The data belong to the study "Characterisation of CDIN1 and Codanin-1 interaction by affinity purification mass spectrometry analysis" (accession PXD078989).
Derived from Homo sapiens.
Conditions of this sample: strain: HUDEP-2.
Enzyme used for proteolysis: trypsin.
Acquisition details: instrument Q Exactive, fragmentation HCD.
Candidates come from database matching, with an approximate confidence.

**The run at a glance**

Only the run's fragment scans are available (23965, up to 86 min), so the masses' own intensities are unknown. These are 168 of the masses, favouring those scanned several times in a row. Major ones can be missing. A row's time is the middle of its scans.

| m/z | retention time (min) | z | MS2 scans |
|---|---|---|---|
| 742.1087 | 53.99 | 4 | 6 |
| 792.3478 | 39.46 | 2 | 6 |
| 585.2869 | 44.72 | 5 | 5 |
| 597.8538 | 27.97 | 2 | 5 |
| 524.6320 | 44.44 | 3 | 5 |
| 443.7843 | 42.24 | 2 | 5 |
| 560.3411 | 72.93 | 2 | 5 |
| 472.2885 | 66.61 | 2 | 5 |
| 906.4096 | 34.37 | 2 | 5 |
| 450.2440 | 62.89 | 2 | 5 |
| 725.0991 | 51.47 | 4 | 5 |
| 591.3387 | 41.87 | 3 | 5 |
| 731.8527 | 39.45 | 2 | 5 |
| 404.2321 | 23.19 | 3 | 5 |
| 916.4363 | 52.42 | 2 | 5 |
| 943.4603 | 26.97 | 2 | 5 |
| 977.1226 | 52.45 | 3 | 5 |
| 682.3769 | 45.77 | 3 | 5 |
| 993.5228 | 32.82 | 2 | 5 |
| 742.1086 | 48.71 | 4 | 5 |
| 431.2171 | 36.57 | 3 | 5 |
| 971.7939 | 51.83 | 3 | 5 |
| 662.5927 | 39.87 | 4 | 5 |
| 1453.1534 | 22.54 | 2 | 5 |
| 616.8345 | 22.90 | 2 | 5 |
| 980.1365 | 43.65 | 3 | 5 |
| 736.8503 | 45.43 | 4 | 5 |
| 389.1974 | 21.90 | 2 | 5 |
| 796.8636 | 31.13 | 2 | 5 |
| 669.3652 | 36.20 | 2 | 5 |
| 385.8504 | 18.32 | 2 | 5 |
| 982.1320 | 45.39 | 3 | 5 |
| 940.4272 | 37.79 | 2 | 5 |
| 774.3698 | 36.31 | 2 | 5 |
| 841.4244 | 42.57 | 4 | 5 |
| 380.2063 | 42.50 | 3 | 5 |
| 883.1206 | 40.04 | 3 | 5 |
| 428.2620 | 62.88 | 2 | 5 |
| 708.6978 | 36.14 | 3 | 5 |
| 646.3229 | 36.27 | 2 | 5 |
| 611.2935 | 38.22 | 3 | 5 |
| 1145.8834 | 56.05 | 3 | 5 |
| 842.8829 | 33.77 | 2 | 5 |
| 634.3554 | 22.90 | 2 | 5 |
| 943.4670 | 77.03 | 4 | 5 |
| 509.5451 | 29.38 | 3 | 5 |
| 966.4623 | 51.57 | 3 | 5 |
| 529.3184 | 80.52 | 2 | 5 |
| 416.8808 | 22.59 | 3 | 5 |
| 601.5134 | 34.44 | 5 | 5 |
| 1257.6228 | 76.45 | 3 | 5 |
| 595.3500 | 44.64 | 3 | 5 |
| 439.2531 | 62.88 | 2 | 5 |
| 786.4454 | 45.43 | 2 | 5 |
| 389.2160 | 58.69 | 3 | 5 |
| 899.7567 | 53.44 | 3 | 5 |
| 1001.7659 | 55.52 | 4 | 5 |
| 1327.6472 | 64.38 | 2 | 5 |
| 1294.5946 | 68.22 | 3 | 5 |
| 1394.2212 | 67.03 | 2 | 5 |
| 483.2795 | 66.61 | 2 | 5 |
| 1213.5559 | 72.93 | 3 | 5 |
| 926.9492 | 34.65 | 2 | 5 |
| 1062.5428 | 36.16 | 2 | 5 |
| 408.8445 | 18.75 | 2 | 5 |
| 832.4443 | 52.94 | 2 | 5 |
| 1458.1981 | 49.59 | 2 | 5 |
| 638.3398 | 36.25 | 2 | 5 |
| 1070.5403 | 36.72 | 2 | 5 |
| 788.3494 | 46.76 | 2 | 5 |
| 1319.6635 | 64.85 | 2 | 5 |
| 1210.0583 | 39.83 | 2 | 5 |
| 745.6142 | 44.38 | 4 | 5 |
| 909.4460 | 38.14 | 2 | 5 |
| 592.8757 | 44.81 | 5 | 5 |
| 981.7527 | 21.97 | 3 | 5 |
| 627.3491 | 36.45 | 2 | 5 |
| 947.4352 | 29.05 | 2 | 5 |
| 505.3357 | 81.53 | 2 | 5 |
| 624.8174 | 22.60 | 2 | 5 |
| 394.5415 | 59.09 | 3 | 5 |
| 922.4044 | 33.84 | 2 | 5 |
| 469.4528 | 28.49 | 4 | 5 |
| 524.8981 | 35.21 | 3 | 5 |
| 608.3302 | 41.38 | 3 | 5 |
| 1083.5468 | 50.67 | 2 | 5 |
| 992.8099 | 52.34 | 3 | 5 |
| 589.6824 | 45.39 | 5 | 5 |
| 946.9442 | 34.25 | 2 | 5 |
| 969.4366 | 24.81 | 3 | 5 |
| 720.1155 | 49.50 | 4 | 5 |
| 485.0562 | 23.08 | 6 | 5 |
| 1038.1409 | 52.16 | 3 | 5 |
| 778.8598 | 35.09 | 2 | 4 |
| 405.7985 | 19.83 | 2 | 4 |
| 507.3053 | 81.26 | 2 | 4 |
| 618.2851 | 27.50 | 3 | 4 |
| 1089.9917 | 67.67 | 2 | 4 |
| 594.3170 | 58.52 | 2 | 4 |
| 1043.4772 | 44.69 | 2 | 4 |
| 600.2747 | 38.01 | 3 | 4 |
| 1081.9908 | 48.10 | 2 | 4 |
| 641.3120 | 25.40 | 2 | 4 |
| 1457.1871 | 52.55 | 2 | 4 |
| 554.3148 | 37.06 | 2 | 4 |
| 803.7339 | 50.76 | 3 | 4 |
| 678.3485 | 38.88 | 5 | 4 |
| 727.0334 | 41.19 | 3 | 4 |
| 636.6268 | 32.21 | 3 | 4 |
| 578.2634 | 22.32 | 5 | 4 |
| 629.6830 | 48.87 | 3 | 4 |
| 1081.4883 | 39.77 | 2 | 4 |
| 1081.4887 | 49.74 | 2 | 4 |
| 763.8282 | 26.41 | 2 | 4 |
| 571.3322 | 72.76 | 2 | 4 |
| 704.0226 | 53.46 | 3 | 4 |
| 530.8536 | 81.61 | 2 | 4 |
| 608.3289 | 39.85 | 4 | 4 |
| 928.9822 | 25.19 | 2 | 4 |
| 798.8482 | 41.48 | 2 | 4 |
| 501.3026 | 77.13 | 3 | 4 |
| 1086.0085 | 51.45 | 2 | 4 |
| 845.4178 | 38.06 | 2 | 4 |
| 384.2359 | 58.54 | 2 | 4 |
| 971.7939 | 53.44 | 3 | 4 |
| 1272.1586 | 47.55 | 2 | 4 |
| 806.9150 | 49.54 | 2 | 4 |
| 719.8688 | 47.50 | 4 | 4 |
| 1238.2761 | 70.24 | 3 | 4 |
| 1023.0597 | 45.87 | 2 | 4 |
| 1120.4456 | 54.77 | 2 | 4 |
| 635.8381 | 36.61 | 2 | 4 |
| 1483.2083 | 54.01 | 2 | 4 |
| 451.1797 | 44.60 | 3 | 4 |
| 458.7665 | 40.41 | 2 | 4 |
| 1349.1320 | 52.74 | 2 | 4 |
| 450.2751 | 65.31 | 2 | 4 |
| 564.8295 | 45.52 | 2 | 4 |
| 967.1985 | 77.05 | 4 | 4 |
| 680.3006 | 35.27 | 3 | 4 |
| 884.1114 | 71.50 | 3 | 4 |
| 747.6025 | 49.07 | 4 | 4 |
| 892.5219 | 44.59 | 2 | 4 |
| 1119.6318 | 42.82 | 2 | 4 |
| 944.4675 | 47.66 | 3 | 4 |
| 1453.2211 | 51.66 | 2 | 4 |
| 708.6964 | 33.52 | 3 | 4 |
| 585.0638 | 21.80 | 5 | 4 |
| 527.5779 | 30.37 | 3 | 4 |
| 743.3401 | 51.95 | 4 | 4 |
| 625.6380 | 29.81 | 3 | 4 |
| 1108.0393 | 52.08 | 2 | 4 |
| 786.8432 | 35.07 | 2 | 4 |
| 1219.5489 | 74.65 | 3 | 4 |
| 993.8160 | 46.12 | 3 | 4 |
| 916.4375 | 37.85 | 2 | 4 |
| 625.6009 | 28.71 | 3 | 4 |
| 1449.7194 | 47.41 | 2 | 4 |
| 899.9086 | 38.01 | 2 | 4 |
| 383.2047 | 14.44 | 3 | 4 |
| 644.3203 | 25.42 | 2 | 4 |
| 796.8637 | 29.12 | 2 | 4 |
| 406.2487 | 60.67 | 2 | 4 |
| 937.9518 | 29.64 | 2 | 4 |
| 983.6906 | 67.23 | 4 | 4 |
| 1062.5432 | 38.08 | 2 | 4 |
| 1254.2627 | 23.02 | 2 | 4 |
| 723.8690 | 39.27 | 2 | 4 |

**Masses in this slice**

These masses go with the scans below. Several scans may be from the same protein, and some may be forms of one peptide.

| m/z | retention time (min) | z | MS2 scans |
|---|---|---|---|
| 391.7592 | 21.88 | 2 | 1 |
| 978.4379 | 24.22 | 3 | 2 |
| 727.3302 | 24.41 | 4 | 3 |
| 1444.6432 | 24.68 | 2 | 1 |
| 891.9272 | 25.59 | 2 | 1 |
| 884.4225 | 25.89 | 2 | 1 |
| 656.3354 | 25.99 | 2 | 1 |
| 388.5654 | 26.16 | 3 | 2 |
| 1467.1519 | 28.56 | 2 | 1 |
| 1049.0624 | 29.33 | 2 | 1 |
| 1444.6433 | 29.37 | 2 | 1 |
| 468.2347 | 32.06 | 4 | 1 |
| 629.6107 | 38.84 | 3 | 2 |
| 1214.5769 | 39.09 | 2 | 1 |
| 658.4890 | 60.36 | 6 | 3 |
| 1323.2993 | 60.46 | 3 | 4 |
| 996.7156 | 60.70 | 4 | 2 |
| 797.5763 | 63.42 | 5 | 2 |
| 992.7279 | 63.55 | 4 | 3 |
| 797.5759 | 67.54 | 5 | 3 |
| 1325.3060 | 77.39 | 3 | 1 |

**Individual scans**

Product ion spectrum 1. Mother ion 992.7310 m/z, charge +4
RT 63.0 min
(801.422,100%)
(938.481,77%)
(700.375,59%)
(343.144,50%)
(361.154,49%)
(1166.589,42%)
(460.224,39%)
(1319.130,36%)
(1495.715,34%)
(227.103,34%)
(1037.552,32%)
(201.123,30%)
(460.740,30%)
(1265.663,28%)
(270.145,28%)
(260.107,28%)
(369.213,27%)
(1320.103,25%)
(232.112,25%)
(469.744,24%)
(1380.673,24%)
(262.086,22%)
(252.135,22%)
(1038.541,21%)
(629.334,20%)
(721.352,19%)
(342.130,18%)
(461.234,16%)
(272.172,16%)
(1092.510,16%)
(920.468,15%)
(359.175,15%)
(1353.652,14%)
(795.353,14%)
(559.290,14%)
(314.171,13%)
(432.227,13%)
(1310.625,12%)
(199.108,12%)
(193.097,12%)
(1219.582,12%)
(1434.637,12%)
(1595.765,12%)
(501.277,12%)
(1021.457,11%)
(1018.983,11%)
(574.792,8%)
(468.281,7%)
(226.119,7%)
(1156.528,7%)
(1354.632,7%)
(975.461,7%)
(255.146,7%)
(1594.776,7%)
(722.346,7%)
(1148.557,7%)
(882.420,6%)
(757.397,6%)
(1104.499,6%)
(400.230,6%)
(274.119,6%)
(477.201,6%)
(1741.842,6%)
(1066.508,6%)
Putative peptide: unknown

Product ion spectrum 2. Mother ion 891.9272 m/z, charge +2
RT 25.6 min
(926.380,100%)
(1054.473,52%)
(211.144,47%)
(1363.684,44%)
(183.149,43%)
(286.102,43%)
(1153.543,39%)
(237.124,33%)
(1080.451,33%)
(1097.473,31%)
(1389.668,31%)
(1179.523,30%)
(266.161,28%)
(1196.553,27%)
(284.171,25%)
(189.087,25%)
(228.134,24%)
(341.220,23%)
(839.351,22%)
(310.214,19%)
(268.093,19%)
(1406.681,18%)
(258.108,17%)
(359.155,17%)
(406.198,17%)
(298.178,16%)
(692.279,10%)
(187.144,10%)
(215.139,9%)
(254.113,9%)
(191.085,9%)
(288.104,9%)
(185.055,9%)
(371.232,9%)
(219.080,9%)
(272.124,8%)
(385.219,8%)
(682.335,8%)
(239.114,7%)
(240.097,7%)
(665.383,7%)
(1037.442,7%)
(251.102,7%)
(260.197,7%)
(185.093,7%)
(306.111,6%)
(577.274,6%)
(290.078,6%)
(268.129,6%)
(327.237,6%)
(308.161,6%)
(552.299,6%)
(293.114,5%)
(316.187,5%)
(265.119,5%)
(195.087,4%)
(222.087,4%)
Putative peptide: unknown

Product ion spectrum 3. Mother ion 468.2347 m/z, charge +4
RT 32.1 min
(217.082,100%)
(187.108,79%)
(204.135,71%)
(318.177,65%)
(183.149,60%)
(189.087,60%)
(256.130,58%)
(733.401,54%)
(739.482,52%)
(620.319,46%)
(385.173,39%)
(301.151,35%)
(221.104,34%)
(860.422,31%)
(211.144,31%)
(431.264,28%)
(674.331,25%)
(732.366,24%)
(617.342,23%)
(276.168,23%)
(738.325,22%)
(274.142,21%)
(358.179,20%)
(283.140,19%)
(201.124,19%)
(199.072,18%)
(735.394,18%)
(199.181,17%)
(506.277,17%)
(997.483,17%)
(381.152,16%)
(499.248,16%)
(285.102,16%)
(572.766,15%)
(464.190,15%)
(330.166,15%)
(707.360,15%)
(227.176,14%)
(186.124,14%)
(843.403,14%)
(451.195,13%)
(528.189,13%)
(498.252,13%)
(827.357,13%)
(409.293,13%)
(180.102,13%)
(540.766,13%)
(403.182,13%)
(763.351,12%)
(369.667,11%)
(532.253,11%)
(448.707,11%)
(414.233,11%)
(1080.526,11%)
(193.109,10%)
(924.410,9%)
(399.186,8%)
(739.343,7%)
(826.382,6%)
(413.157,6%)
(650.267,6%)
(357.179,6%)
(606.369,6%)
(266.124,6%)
Putative peptide: SVSELPIM[Oxidation]HQDWLNGK, high, 99%
Fragment ions: {"b2": 187.108, "y2": 204.135, "y3": 318.177, "b3-18": 256.130, "b4-18": 385.173, "y3-17": 301.151, "y7": 860.422, "y4": 431.264, "y6": 732.366, "y5": 617.342, "int(PIM[Oxidation]HQD)": 738.325, "b3": 274.142, "y6-17^2+": 358.179, "y8": 997.483, "int(HQD)": 381.152, "y8^2+": 499.248, "y9^2+": 572.766, "int(SEL)": 330.166, "y2-18": 186.124, "y7-17": 843.403, "int(M[Oxidation]HQD)": 528.189, "b5-18": 498.252, "y9-64^2+": 540.766, "b4": 403.182, "y4-17": 414.233, "y9-64": 1080.526}

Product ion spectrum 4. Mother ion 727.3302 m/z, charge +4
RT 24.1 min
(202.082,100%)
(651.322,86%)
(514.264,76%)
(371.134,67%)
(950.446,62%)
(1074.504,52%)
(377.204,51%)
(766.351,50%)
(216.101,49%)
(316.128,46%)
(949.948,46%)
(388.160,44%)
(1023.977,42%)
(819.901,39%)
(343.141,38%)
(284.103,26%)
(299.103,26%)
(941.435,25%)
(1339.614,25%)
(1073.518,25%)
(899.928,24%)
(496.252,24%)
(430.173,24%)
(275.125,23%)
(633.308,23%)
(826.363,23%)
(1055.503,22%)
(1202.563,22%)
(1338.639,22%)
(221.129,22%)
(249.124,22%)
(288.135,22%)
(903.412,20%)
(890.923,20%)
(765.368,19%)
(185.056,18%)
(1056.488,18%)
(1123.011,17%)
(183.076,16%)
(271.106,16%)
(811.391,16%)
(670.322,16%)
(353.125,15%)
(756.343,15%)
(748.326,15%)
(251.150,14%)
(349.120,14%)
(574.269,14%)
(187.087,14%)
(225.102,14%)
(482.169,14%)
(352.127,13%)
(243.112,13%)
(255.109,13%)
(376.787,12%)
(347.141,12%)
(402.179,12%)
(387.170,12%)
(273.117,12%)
Putative peptide: SNWEAGNTFTC[Carbamidomethyl]SVLHEGLHN[Deamidated]HHTEK, fairly high, 95%
Fragment ions: {"b2": 202.082, "y5": 651.322, "y4": 514.264, "b3-17": 371.134, "y16^2+": 950.446, "y18^2+": 1074.504, "y3": 377.204, "y6": 766.351, "int(NT)": 216.101, "int(WE)": 316.128, "b3": 388.160, "y17^2+": 1023.977, "y14^2+": 819.901, "y16-18^2+": 941.435, "y11": 1339.614, "y9": 1073.518, "y15^2+": 899.928, "y4-18": 496.252, "int(NWE)": 430.173, "int(HH)": 275.125, "y5-18": 633.308, "y9-18": 1055.503, "y10": 1202.563, "y4-17^2+": 249.124, "int(WE-28)": 288.135, "y7": 903.412, "y15-18^2+": 890.923, "b2-17": 185.056, "y9-17": 1056.488, "y19-17^2+": 1123.011, "y14-17^2+": 811.391, "y11^2+": 670.322, "int(LH)": 251.150, "int(TC[Carbamidomethyl]S)": 349.120, "int(AGN)": 243.112, "int(C[Carbamidomethyl]SV)": 347.141, "int(WEA)": 387.170}

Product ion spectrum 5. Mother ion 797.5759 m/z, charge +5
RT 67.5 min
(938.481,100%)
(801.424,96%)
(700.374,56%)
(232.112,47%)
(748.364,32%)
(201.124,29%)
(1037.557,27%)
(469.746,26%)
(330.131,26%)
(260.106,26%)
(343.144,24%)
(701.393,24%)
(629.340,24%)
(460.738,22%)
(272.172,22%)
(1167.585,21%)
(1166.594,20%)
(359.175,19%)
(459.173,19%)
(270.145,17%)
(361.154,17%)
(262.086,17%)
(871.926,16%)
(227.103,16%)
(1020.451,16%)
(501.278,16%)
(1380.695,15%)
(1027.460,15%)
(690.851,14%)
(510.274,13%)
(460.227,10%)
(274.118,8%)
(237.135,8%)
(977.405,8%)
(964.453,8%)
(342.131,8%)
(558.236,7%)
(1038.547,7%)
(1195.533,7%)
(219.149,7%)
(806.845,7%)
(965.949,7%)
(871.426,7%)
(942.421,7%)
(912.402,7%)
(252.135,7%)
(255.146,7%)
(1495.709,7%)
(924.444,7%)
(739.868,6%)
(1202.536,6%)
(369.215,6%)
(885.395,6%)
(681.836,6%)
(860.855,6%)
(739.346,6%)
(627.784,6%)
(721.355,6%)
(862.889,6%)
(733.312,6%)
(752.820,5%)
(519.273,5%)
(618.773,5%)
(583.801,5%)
Putative peptide: VTC[Carbamidomethyl]VVVDISKDDPEVQFSWFVDDVEVHTAQTQPR plus a potassium ion in place of a proton (+37.956 Da), site not determined, fairly high, 90%
Fragment ions: {"y8": 938.481, "y7": 801.424, "y6": 700.374, "int(C[Carbamidomethyl]V-28)": 232.112, "y13^2+": 748.364, "b2": 201.124, "y9": 1037.557, "y8^2+": 469.746, "int(VDD)": 330.131, "int(C[Carbamidomethyl]V)": 260.106, "b3-18": 343.144, "y5": 629.340, "y8-18^2+": 460.738, "y2": 272.172, "y10": 1166.594, "int(C[Carbamidomethyl]VV)": 359.175, "int(DDVE)": 459.173, "b3": 361.154, "int(TC[Carbamidomethyl])": 262.086, "int(PE)": 227.103, "b18-17^2+": 1020.451, "y4": 501.278, "y12": 1380.695, "y12^2+": 690.851, "y9-18^2+": 510.274, "b4": 460.227, "int(SW)": 274.118, "int(VH)": 237.135, "y16^2+": 964.453, "int(DPE)": 342.131, "b20^2+": 1195.533, "y15^2+": 871.426, "y2-17": 255.146, "y13": 1495.709, "b8": 924.444, "y12-18^2+": 681.836, "y13-18^2+": 739.346, "b11^2+": 627.784, "y18^3+": 721.355, "y9^2+": 519.273, "y10^2+": 583.801}

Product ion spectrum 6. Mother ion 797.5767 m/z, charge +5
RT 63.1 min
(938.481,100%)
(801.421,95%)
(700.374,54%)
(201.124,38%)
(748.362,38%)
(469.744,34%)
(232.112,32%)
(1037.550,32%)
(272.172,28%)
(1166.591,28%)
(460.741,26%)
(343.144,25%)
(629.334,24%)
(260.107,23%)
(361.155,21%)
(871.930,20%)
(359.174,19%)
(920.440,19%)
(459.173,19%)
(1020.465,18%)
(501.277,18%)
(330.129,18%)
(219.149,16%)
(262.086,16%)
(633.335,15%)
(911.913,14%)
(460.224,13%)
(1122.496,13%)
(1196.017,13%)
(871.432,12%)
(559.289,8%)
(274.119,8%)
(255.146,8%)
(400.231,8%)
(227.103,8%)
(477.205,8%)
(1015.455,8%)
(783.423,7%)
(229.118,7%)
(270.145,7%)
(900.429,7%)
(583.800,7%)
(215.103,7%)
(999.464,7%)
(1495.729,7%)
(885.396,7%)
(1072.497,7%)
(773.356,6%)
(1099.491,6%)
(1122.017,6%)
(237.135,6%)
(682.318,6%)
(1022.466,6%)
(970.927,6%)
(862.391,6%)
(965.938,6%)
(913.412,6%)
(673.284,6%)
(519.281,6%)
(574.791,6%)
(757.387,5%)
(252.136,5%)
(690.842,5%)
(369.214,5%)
Same precursor as scan 5, but 4 min earlier. The peaks in common include that scan's y8^2+, y9, y9^2+, y10, y10^2+, y12^2+, y13^2+ and y15^2+.
Putative peptide: VTC[Carbamidomethyl]VVVDISKDDPEVQFSWFVDDVEVHTAQTQPR with a potassium ion in place of a proton (+37.956 Da); the site is not settled, fairly high, 90%
Fragment ions: {"y8": 938.481, "y7": 801.421, "y6": 700.374, "b2": 201.124, "y13^2+": 748.362, "y8^2+": 469.744, "int(C[Carbamidomethyl]V-28)": 232.112, "y9": 1037.550, "y2": 272.172, "y10": 1166.591, "y8-18^2+": 460.741, "b3-18": 343.144, "y5": 629.334, "int(C[Carbamidomethyl]V)": 260.107, "b3": 361.155, "y15^2+ M+1": 871.930, "int(C[Carbamidomethyl]VV)": 359.174, "int(DDVE)": 459.173, "b18-17^2+": 1020.465, "y4": 501.277, "int(VDD)": 330.129, "int(TC[Carbamidomethyl])": 262.086, "y11^2+": 633.335, "b16^2+": 911.913, "b4": 460.224, "y15^2+": 871.432, "b5": 559.289, "int(SW)": 274.119, "y2-17": 255.146, "y3": 400.231, "int(PE)": 227.103, "int(EV)": 229.118, "y10^2+": 583.800, "int(VD)": 215.103, "y17-17^2+": 999.464, "b19^2+": 1122.017, "int(VH)": 237.135, "y9^2+": 519.281, "y10-18^2+": 574.791, "y12^2+": 690.842}

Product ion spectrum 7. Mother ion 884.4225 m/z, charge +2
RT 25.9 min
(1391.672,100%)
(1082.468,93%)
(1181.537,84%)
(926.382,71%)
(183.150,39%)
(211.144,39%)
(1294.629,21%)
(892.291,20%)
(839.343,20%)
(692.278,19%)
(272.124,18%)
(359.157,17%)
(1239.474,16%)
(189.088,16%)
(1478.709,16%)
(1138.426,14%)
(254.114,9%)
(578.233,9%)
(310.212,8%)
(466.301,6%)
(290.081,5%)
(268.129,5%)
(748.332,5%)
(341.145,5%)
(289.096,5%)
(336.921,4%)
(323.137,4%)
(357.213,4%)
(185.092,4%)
Putative peptide: TSTSPIVK[Formyl]SFNRNEC[Carbamidomethyl], fairly high, 90%
Fragment ions: {"y11": 1391.672, "y8": 1082.468, "y9": 1181.537, "y7": 926.382, "int(PI-28)": 183.150, "int(PI)": 211.144, "y10": 1294.629, "y6": 839.343, "y5": 692.278, "b3-18": 272.124, "b4-18": 359.157, "b2": 189.088, "y12": 1478.709, "y4": 578.233, "int(PIV)": 310.212, "int(PIVK[Formyl])": 466.301, "y2-18": 290.081, "int(SP)": 185.092}

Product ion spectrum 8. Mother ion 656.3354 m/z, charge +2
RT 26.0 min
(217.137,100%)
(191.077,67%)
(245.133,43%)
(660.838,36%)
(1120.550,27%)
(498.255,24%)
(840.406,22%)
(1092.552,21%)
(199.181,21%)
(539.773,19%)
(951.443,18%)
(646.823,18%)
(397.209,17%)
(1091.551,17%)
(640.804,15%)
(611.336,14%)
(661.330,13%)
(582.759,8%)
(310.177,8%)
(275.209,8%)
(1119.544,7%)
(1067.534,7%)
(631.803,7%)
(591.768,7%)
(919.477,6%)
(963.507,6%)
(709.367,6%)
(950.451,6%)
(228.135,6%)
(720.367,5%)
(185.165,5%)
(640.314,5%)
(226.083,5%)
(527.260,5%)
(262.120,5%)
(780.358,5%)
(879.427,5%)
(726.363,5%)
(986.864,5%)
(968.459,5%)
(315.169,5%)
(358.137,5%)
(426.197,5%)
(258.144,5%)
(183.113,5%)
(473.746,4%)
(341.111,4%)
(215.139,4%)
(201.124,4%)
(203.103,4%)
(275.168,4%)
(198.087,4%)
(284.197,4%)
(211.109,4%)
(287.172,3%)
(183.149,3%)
Putative peptide: MLVQNDITSYK, high, 99%
Fragment ions: {"a2": 217.137, "b2": 245.133, "y4": 498.255, "y7": 840.406, "y8-17": 951.443, "y3": 397.209, "y5": 611.336, "y2": 310.177, "y9": 1067.534, "y8-18": 950.451, "y6": 726.363, "y8": 968.459, "int(QND)": 358.137}

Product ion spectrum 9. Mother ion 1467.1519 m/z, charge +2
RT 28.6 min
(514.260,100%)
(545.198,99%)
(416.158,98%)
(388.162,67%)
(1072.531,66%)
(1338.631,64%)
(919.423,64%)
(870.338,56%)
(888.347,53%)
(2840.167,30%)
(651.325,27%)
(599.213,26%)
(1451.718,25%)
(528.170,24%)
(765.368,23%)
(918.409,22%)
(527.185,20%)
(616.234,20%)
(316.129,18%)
Putative peptide: [Formyl]-SNWEAGNTFTC[Carbamidomethyl]SVLHEGLHNHHTEK, low, 40%
Fragment ions: {"y4": 514.260, "b4": 545.198, "b3": 416.158, "a3": 388.162, "y9": 1072.531, "y11": 1338.631, "b8-18": 870.338, "b8": 888.347, "y5": 651.325, "b5-17": 599.213, "y12": 1451.718, "b4-17": 528.170, "y6": 765.368, "b4-18": 527.185, "b5": 616.234, "int(WE)": 316.129}

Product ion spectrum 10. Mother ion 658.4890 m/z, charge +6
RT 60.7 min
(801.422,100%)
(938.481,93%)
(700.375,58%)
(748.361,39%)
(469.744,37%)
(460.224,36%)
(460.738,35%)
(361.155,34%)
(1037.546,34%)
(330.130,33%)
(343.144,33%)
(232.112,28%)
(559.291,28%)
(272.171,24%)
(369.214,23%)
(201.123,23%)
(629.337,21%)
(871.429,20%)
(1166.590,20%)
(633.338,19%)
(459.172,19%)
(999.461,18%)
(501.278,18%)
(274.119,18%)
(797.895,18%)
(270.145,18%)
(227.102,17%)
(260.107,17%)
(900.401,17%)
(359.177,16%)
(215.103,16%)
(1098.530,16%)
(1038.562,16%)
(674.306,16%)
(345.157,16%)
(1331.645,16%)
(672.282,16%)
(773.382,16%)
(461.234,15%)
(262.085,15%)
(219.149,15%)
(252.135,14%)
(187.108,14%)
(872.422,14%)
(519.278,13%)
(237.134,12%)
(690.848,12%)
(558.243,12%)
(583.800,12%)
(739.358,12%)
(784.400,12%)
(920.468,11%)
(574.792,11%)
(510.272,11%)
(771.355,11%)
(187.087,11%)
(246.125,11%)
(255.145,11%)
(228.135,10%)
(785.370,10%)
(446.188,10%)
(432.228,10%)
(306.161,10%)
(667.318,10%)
Against scan 5, the neutral mass is about 37.95 Da lighter. Recurring here: scan 5's y8^2+, y9, y9^2+, y10, y10^2+, y12^2+, y13^2+ and y15^2+.
Putative peptide: VTC[Carbamidomethyl]VVVDISKDDPEVQFSWFVDDVEVHTAQTQPR, high, 99%
Fragment ions: {"y7": 801.422, "y8": 938.481, "y6": 700.375, "y13^2+": 748.361, "y8^2+": 469.744, "b4": 460.224, "y8-18^2+": 460.738, "b3": 361.155, "y9": 1037.546, "int(VDD)": 330.130, "b3-18": 343.144, "int(C[Carbamidomethyl]V-28)": 232.112, "b5": 559.291, "y2": 272.171, "b2": 201.123, "y5": 629.337, "y15^2+": 871.429, "y10": 1166.590, "y11^2+": 633.338, "int(DDVE)": 459.172, "y4": 501.278, "int(SW)": 274.119, "y14^2+": 797.895, "int(PE)": 227.102, "int(C[Carbamidomethyl]V)": 260.107, "int(C[Carbamidomethyl]VV)": 359.177, "int(VD)": 215.103, "b12": 1331.645, "b7": 773.382, "y8-17^2+": 461.234, "int(TC[Carbamidomethyl])": 262.085, "int(VD-28)": 187.108, "y22^3+": 872.422, "y9^2+": 519.278, "int(VH)": 237.134, "y12^2+": 690.848, "y10^2+": 583.800, "y13-18^2+": 739.358, "y7-17": 784.400, "y8-18": 920.468, "y10-18^2+": 574.792, "y9-18^2+": 510.272, "int(SW-28)": 246.125, "y2-17": 255.145, "int(VQ)": 228.135, "int(SKDD)": 446.188, "a4": 432.228}

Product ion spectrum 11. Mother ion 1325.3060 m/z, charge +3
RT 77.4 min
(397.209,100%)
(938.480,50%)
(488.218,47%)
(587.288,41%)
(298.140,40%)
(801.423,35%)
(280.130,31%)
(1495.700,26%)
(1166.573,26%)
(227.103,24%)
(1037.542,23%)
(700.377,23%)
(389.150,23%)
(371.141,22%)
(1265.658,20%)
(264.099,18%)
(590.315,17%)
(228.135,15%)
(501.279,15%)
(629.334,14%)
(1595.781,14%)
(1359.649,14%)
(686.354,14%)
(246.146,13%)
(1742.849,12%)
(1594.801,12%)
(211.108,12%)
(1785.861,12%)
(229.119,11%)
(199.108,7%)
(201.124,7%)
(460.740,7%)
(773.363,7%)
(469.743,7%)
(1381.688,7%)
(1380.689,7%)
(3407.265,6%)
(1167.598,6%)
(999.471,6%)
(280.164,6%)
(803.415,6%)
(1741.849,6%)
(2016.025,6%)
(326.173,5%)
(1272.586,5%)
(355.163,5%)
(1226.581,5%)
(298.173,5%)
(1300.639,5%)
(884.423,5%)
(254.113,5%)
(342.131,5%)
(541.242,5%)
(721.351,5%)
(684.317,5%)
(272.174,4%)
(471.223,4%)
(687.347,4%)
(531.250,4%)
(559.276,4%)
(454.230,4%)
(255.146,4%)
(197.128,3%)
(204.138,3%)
Compared with scan 10, this peptide measures about 28.01 Da heavier. Shared peaks include that scan's y2, y4, y5, y6, y7, y8, y8^2+ and y9. Shifted by that mass: scan 10's b4 to 488.218, b5 to 587.288, b12 to 1359.649.
Putative peptide: [Formyl]-VTC[Carbamidomethyl]VVVDISKDDPEVQFSWFVDDVEVHTAQTQPR, fairly high, 85%
Fragment ions: {"y8": 938.480, "b4": 488.218, "b5": 587.288, "y7": 801.423, "y13": 1495.700, "int(PE)": 227.103, "y9": 1037.542, "y6": 700.377, "b3": 389.150, "b3-18": 371.141, "y11": 1265.658, "int(VQ)": 228.135, "y4": 501.279, "y5": 629.334, "b12": 1359.649, "b6": 686.354, "y14": 1594.801, "b2-18": 211.108, "b2": 229.119, "int(PE-28)": 199.108, "a2": 201.124, "y8-18^2+": 460.740, "y8^2+": 469.743, "y12 M+1": 1381.688, "y12": 1380.689, "y17-17^2+": 999.471, "y15": 1741.849, "int(PEV)": 326.173, "int(DPE)": 342.131, "y2": 272.174, "int(PEVQ)": 454.230, "y2-17": 255.146}

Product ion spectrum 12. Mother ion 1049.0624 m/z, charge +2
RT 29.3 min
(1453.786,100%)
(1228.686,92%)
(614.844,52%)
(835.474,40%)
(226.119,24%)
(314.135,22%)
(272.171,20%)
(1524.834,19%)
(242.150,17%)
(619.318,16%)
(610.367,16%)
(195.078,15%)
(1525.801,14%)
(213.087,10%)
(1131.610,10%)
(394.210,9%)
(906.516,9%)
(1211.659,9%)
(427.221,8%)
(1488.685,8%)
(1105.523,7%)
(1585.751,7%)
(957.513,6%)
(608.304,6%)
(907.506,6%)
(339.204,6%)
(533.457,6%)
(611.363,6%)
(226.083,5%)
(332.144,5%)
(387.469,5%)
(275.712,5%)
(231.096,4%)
Putative peptide: ETTLQAPQPPQAPQPLQPR, high, 99%
Fragment ions: {"y13": 1453.786, "y11": 1228.686, "y11^2+": 614.844, "y7": 835.474, "int(PQ)": 226.119, "b3-18": 314.135, "y2": 272.171, "y14": 1524.834, "int(LQ)": 242.150, "int(PQPPQA)": 619.318, "y5": 610.367, "b2-18": 213.087, "y10": 1131.610, "int(APQP)": 394.210, "y8": 906.516, "y11-17": 1211.659, "b4-18": 427.221, "int(QPL)": 339.204, "b3": 332.144, "b2": 231.096}

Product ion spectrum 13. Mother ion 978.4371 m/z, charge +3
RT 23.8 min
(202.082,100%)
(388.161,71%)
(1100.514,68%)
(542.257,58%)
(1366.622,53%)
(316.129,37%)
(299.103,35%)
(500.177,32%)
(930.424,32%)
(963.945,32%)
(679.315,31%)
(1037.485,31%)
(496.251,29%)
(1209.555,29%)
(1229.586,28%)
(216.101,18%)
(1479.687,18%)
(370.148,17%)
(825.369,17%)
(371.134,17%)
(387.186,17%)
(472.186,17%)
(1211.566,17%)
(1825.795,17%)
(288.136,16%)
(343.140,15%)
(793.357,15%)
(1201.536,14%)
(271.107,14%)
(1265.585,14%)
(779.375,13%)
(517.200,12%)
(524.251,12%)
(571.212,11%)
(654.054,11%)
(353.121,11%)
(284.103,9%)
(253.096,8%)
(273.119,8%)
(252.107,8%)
Relative to scan 4, this peptide measures about 27.00 Da heavier. The peaks in common include scan 4's b2 and b3. Shifted by that mass, divided by the ion's charge: scan 4's y6 to 793.357, y7 to 930.424, y9 to 1100.514, y11 to 1366.622, y16^2+ to 963.945.
Putative peptide: SNWEAGNTFTC[Carbamidomethyl]SVLHEGLHNHHT[Formyl]EK, medium, 80% or SNWEAGNTFTC[Carbamidomethyl]SVLHEGLHNHHTEK[Formyl], very low, 5%
Fragment ions (best match): {"b2": 202.082, "b3": 388.161, "y9": 1100.514, "y4": 542.257, "y11": 1366.622, "int(WE)": 316.129, "b4-17": 500.177, "y7": 930.424, "y16^2+": 963.945, "y5": 679.315, "y17^2+": 1037.485, "b3-18": 370.148, "b3-17": 371.134, "y3-18": 387.186, "y10-18": 1211.566, "int(WE-28)": 288.136, "y6": 793.357, "b4": 517.200, "y4-18": 524.251, "b5-17": 571.212, "int(GNT)": 273.119, "int(HN)": 252.107}

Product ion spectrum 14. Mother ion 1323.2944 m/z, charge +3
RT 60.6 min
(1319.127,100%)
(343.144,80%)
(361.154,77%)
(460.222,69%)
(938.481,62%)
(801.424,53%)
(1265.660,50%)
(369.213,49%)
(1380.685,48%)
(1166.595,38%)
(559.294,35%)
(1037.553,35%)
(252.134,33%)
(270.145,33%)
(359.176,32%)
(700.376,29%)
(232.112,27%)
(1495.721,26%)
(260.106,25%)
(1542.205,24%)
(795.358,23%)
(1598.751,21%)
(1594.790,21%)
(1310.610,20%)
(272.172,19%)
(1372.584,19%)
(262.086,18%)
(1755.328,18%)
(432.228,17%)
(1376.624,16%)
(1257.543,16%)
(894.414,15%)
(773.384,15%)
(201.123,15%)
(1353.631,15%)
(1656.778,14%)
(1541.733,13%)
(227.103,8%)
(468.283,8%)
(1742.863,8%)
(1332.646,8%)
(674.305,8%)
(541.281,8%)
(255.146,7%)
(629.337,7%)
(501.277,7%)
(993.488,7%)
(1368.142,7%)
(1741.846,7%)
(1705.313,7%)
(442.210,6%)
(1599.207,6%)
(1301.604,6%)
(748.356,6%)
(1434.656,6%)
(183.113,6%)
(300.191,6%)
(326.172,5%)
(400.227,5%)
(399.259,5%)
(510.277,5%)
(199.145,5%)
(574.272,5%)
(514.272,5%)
Relative to scan 10, the neutral mass is about 21.97 Da heavier. Recurring here: scan 10's y4, y5, y6, y7, y8, y9, y10 and y13^2+.
Putative peptide: VTC[Carbamidomethyl]VVVDISKDDPEVQFSWFVDDVEVHTAQTQPR + a sodium ion in place of a proton (+21.982 Da) (site open), fairly high, 90%
Fragment ions: {"y22^2+": 1319.127, "b3-18": 343.144, "b3": 361.154, "b4": 460.222, "y8": 938.481, "y7": 801.424, "y11": 1265.660, "y12": 1380.685, "y10": 1166.595, "b5": 559.294, "y9": 1037.553, "int(C[Carbamidomethyl]VV)": 359.176, "y6": 700.376, "int(C[Carbamidomethyl]V-28)": 232.112, "y13": 1495.721, "int(C[Carbamidomethyl]V)": 260.106, "y14": 1594.790, "y22-17^2+": 1310.610, "y2": 272.172, "int(TC[Carbamidomethyl])": 262.086, "a4": 432.228, "y23^2+": 1376.624, "b7": 773.384, "b2": 201.123, "y26^2+": 1541.733, "y15 M+1": 1742.863, "b5-18": 541.281, "y2-17": 255.146, "y5": 629.337, "y4": 501.277, "y23-17^2+": 1368.142, "y15": 1741.846, "y29^2+": 1705.313, "b4-18": 442.210, "y13^2+": 748.356, "b2-18": 183.113, "y3": 400.227, "y9-18^2+": 510.277, "int(VV)": 199.145}

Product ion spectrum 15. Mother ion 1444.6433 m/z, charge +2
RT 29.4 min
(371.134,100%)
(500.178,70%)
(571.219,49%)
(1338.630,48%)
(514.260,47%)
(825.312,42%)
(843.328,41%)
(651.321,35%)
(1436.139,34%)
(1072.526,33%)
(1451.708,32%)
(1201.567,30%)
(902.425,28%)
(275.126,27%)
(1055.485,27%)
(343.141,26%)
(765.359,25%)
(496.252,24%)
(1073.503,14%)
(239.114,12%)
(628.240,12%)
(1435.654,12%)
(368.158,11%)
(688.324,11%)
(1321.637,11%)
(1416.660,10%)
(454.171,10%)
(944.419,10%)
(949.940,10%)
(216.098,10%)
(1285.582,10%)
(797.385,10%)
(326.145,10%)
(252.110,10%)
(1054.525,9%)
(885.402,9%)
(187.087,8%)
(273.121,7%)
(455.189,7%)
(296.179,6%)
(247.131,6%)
Putative peptide: SN[Ammonia-loss]WEAGNTFTC[Carbamidomethyl]SVLHEGLHNHHTEK, medium, 70%
Fragment ions: {"b3": 371.134, "b4": 500.178, "b5": 571.219, "y11": 1338.630, "y4": 514.260, "b8-18": 825.312, "b8": 843.328, "y5": 651.321, "parent-17^2+": 1436.139, "y9": 1072.526, "y12": 1451.708, "y10": 1201.567, "y7": 902.425, "int(HH)": 275.126, "y9-17": 1055.485, "a3": 343.141, "y6": 765.359, "y4-18": 496.252, "int(HT)": 239.114, "b6": 628.240, "parent-18^2+": 1435.654, "int(HTE)": 368.158, "y16^2+": 949.940, "int(NT)": 216.098, "int(HN)": 252.110, "y9-18": 1054.525, "y7-17": 885.402, "int(GNT)": 273.121, "int(HH-28)": 247.131}

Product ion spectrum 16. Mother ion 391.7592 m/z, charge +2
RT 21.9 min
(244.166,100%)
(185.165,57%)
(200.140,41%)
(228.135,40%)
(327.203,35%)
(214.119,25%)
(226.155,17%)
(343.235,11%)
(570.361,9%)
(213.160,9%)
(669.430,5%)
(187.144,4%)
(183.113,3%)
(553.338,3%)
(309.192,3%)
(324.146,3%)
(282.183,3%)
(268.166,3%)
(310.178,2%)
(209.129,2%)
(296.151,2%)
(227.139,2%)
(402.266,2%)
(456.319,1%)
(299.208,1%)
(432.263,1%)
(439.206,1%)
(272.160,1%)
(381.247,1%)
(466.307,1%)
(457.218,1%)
Putative peptide: LVNIVPK, high, 99%
Fragment ions: {"y2": 244.166, "a2": 185.165, "int(NI-28)": 200.140, "int(NI)": 228.135, "b3": 327.203, "int(VN)": 214.119, "y2-18": 226.155, "y3": 343.235, "y5": 570.361, "b2": 213.160, "y6": 669.430, "y5-17": 553.338, "b3-18": 309.192, "b3-17": 310.178, "y2-17": 227.139, "y4": 456.319, "a3": 299.208}

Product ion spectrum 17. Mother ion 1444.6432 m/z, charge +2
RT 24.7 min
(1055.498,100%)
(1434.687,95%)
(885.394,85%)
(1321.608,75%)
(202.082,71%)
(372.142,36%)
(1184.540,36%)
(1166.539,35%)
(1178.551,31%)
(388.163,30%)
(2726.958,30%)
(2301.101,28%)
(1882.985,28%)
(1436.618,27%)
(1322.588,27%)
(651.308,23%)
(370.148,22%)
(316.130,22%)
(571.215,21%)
Putative peptide: SNWEAGNTFTC[Carbamidomethyl]SVLHEGLHN[Ammonia-loss]HHTEK, very low, 35%
Fragment ions: {"y9": 1055.498, "y12": 1434.687, "y7": 885.394, "y11": 1321.608, "b2": 202.082, "int(HN[Ammonia-loss]H)": 372.142, "y10": 1184.540, "y10-18": 1166.539, "b3": 388.163, "b3-18": 370.148, "int(WE)": 316.130, "b5-17": 571.215}

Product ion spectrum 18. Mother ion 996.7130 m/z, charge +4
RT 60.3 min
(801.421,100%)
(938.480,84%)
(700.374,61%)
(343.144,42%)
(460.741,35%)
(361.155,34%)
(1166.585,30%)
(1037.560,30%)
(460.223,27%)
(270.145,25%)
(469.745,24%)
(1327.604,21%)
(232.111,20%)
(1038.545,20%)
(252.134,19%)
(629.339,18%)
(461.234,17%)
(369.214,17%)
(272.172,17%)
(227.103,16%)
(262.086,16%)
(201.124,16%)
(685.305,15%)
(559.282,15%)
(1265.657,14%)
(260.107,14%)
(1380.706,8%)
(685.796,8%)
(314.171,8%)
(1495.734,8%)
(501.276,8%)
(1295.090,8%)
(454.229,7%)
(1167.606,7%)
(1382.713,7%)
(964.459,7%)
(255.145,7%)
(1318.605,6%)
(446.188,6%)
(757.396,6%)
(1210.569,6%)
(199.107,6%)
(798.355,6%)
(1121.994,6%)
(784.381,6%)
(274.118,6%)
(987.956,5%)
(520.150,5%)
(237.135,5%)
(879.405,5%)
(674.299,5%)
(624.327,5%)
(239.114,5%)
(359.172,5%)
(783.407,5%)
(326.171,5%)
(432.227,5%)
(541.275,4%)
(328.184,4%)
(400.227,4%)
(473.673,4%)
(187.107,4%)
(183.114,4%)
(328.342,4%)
Compared with scan 10, this peptide measures about 37.93 Da heavier. The peaks in common include scan 10's y4, y5, y6, y7, y8, y8^2+, y9 and y10.
Putative peptide: VTC[Carbamidomethyl]VVVDISKDDPEVQFSWFVDDVEVHTAQTQPR plus a calcium ion in place of two protons (+37.947 Da), site not determined, fairly high, 90%
Fragment ions: {"y7": 801.421, "y8": 938.480, "y6": 700.374, "b3-18": 343.144, "y8-18^2+": 460.741, "b3": 361.155, "y10": 1166.585, "y9": 1037.560, "b4": 460.223, "y8^2+": 469.745, "int(C[Carbamidomethyl]V-28)": 232.111, "y5": 629.339, "y8-17^2+": 461.234, "y2": 272.172, "int(PE)": 227.103, "int(TC[Carbamidomethyl])": 262.086, "b2": 201.124, "b12^2+": 685.305, "b5": 559.282, "y11": 1265.657, "int(C[Carbamidomethyl]V)": 260.107, "y12": 1380.706, "y13": 1495.734, "y4": 501.276, "int(PEVQ)": 454.229, "y16^2+": 964.459, "y2-17": 255.145, "int(SKDD)": 446.188, "int(PE-28)": 199.107, "b14^2+": 798.355, "b19^2+": 1121.994, "y7-17": 784.381, "int(SW)": 274.118, "int(VH)": 237.135, "y11-18^2+": 624.327, "int(HT)": 239.114, "int(C[Carbamidomethyl]VV)": 359.172, "y7-18": 783.407, "int(PEV)": 326.171, "a4": 432.227, "b5-18": 541.275, "int(VEV)": 328.184, "y3": 400.227, "b2-18": 183.114}

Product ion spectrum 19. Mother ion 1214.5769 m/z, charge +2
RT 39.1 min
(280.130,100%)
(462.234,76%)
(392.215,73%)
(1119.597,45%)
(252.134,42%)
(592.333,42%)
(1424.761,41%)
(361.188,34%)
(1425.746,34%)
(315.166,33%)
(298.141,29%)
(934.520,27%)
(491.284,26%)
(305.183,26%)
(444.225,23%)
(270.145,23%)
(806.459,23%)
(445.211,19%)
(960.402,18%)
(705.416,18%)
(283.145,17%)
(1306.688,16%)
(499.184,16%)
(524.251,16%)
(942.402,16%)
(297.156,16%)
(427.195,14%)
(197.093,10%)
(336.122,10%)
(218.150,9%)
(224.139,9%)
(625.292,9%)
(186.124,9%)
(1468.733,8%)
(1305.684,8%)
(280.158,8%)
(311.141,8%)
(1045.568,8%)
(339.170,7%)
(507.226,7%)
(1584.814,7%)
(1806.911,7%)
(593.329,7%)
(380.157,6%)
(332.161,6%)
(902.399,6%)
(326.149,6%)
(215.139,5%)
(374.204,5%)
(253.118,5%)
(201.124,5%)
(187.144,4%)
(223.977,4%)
Putative peptide: VDYGTNYDYWGQGTTLTVSSAK isolated at M+2, fairly high, 85% or VDYGTN[Deamidated]YDYWGQGTTLTVSSAK isolated at M+1, very low, 5%
Fragment ions (best match): {"y4": 392.215, "y6": 592.333, "y5": 491.284, "y3": 305.183, "y8": 806.459, "y7": 705.416, "b2-18": 197.093, "int(DYG)": 336.122, "y2": 218.150, "y4-18": 374.204, "y2-17": 201.124}

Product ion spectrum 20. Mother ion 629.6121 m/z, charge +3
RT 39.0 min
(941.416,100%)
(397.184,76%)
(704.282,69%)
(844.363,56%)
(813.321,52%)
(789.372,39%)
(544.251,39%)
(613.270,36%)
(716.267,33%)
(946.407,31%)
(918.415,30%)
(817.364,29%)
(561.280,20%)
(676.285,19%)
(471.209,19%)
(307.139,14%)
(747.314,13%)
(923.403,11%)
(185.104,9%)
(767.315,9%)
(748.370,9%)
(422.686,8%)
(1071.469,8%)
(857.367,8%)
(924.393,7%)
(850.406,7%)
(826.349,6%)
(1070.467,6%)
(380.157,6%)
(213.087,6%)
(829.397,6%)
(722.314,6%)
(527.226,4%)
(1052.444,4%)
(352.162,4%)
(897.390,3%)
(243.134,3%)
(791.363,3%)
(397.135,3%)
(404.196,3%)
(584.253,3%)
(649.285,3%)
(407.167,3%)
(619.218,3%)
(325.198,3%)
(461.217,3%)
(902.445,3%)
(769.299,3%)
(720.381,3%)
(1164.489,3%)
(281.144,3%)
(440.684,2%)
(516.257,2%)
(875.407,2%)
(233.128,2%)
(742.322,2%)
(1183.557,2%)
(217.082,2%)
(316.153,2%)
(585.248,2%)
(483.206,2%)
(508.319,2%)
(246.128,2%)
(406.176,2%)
Putative peptide: none found

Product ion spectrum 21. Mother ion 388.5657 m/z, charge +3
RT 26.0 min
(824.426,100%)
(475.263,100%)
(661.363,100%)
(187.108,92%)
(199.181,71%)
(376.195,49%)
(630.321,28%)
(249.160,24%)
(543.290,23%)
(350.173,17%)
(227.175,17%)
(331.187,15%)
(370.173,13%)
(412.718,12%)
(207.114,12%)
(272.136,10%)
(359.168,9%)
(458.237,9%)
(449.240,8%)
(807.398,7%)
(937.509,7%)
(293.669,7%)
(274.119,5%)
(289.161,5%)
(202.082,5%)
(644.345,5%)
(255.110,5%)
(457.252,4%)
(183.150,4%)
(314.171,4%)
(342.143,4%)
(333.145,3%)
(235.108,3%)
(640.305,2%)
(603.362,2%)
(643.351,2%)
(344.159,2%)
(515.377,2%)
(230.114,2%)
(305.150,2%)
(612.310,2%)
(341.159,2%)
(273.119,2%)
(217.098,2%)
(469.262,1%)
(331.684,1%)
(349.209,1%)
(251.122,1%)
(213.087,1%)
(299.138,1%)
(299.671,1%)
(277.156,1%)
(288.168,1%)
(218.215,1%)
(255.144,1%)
Putative peptide: LLIYK[Carboxymethyl]VSNR, medium, 75%
Fragment ions: {"y6": 824.426, "y4": 475.263, "y5": 661.363, "int(VS)": 187.108, "a2": 199.181, "y3": 376.195, "int(IY-28)": 249.160, "int(YK[Carboxymethyl])": 350.173, "b2": 227.175, "y5^2+": 331.187, "y6^2+": 412.718, "y2-17": 272.136, "y3-17": 359.168, "y4-17": 458.237, "int(YK[Carboxymethyl]V)": 449.240, "y6-17": 807.398, "y7": 937.509, "y2": 289.161, "int(SN)": 202.082, "y5-17": 644.345, "y4-18": 457.252, "y5-18": 643.351, "y7^2+": 469.262, "int(IY)": 277.156}

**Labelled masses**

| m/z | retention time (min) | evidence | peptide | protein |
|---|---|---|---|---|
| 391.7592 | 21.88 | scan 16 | LVNIVPK | PPHLN1 |
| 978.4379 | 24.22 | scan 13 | SNWEAGNTFTC[Carbamidomethyl]SVLHEGLHNHHT[Formyl]EK (site uncertain) | - |
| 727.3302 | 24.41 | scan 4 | SNWEAGNTFTC[Carbamidomethyl]SVLHEGLHN[Deamidated]HHTEK | - |
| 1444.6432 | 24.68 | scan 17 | SNWEAGNTFTC[Carbamidomethyl]SVLHEGLHN[Ammonia-loss]HHTEK (only a guess) | - |
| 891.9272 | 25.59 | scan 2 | no label | - |
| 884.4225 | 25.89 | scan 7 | TSTSPIVK[Formyl]SFNRNEC[Carbamidomethyl] | - |
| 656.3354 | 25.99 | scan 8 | MLVQNDITSYK | ACSM3 |
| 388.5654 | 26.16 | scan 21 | LLIYK[Carboxymethyl]VSNR (uncertain) | - |
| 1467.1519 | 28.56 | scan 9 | [Formyl]-SNWEAGNTFTC[Carbamidomethyl]SVLHEGLHNHHTEK (only a guess) | - |
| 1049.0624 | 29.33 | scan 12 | ETTLQAPQPPQAPQPLQPR | a variant or close relative of PPHLN1 |
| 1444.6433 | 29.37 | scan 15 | SN[Ammonia-loss]WEAGNTFTC[Carbamidomethyl]SVLHEGLHNHHTEK (uncertain) | - |
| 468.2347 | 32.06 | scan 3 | SVSELPIM[Oxidation]HQDWLNGK | - |
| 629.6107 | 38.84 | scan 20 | no label | - |
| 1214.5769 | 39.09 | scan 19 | VDYGTNYDYWGQGTTLTVSSAK isolated at M+2 | - |
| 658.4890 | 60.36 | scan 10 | VTC[Carbamidomethyl]VVVDISKDDPEVQFSWFVDDVEVHTAQTQPR | - |
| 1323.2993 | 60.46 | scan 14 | VTC[Carbamidomethyl]VVVDISKDDPEVQFSWFVDDVEVHTAQTQPR and a sodium ion in place of a proton (+21.982 Da), position not fixed by the fragments | - |
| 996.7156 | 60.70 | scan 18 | VTC[Carbamidomethyl]VVVDISKDDPEVQFSWFVDDVEVHTAQTQPR with a calcium ion in place of two protons (+37.947 Da) (unlocalised) | - |
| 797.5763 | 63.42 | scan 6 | VTC[Carbamidomethyl]VVVDISKDDPEVQFSWFVDDVEVHTAQTQPR, carrying a potassium ion in place of a proton (+37.956 Da) at an undetermined site | - |
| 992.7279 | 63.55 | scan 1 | no label | - |
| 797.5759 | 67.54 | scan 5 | VTC[Carbamidomethyl]VVVDISKDDPEVQFSWFVDDVEVHTAQTQPR plus a potassium ion in place of a proton (+37.956 Da), site not determined | - |
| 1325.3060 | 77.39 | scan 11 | [Formyl]-VTC[Carbamidomethyl]VVVDISKDDPEVQFSWFVDDVEVHTAQTQPR | - |

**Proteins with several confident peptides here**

- Scans 12 and 16: 2 peptides of Periphilin-1 (PPHLN1, Q8NEY8) or of its close relatives.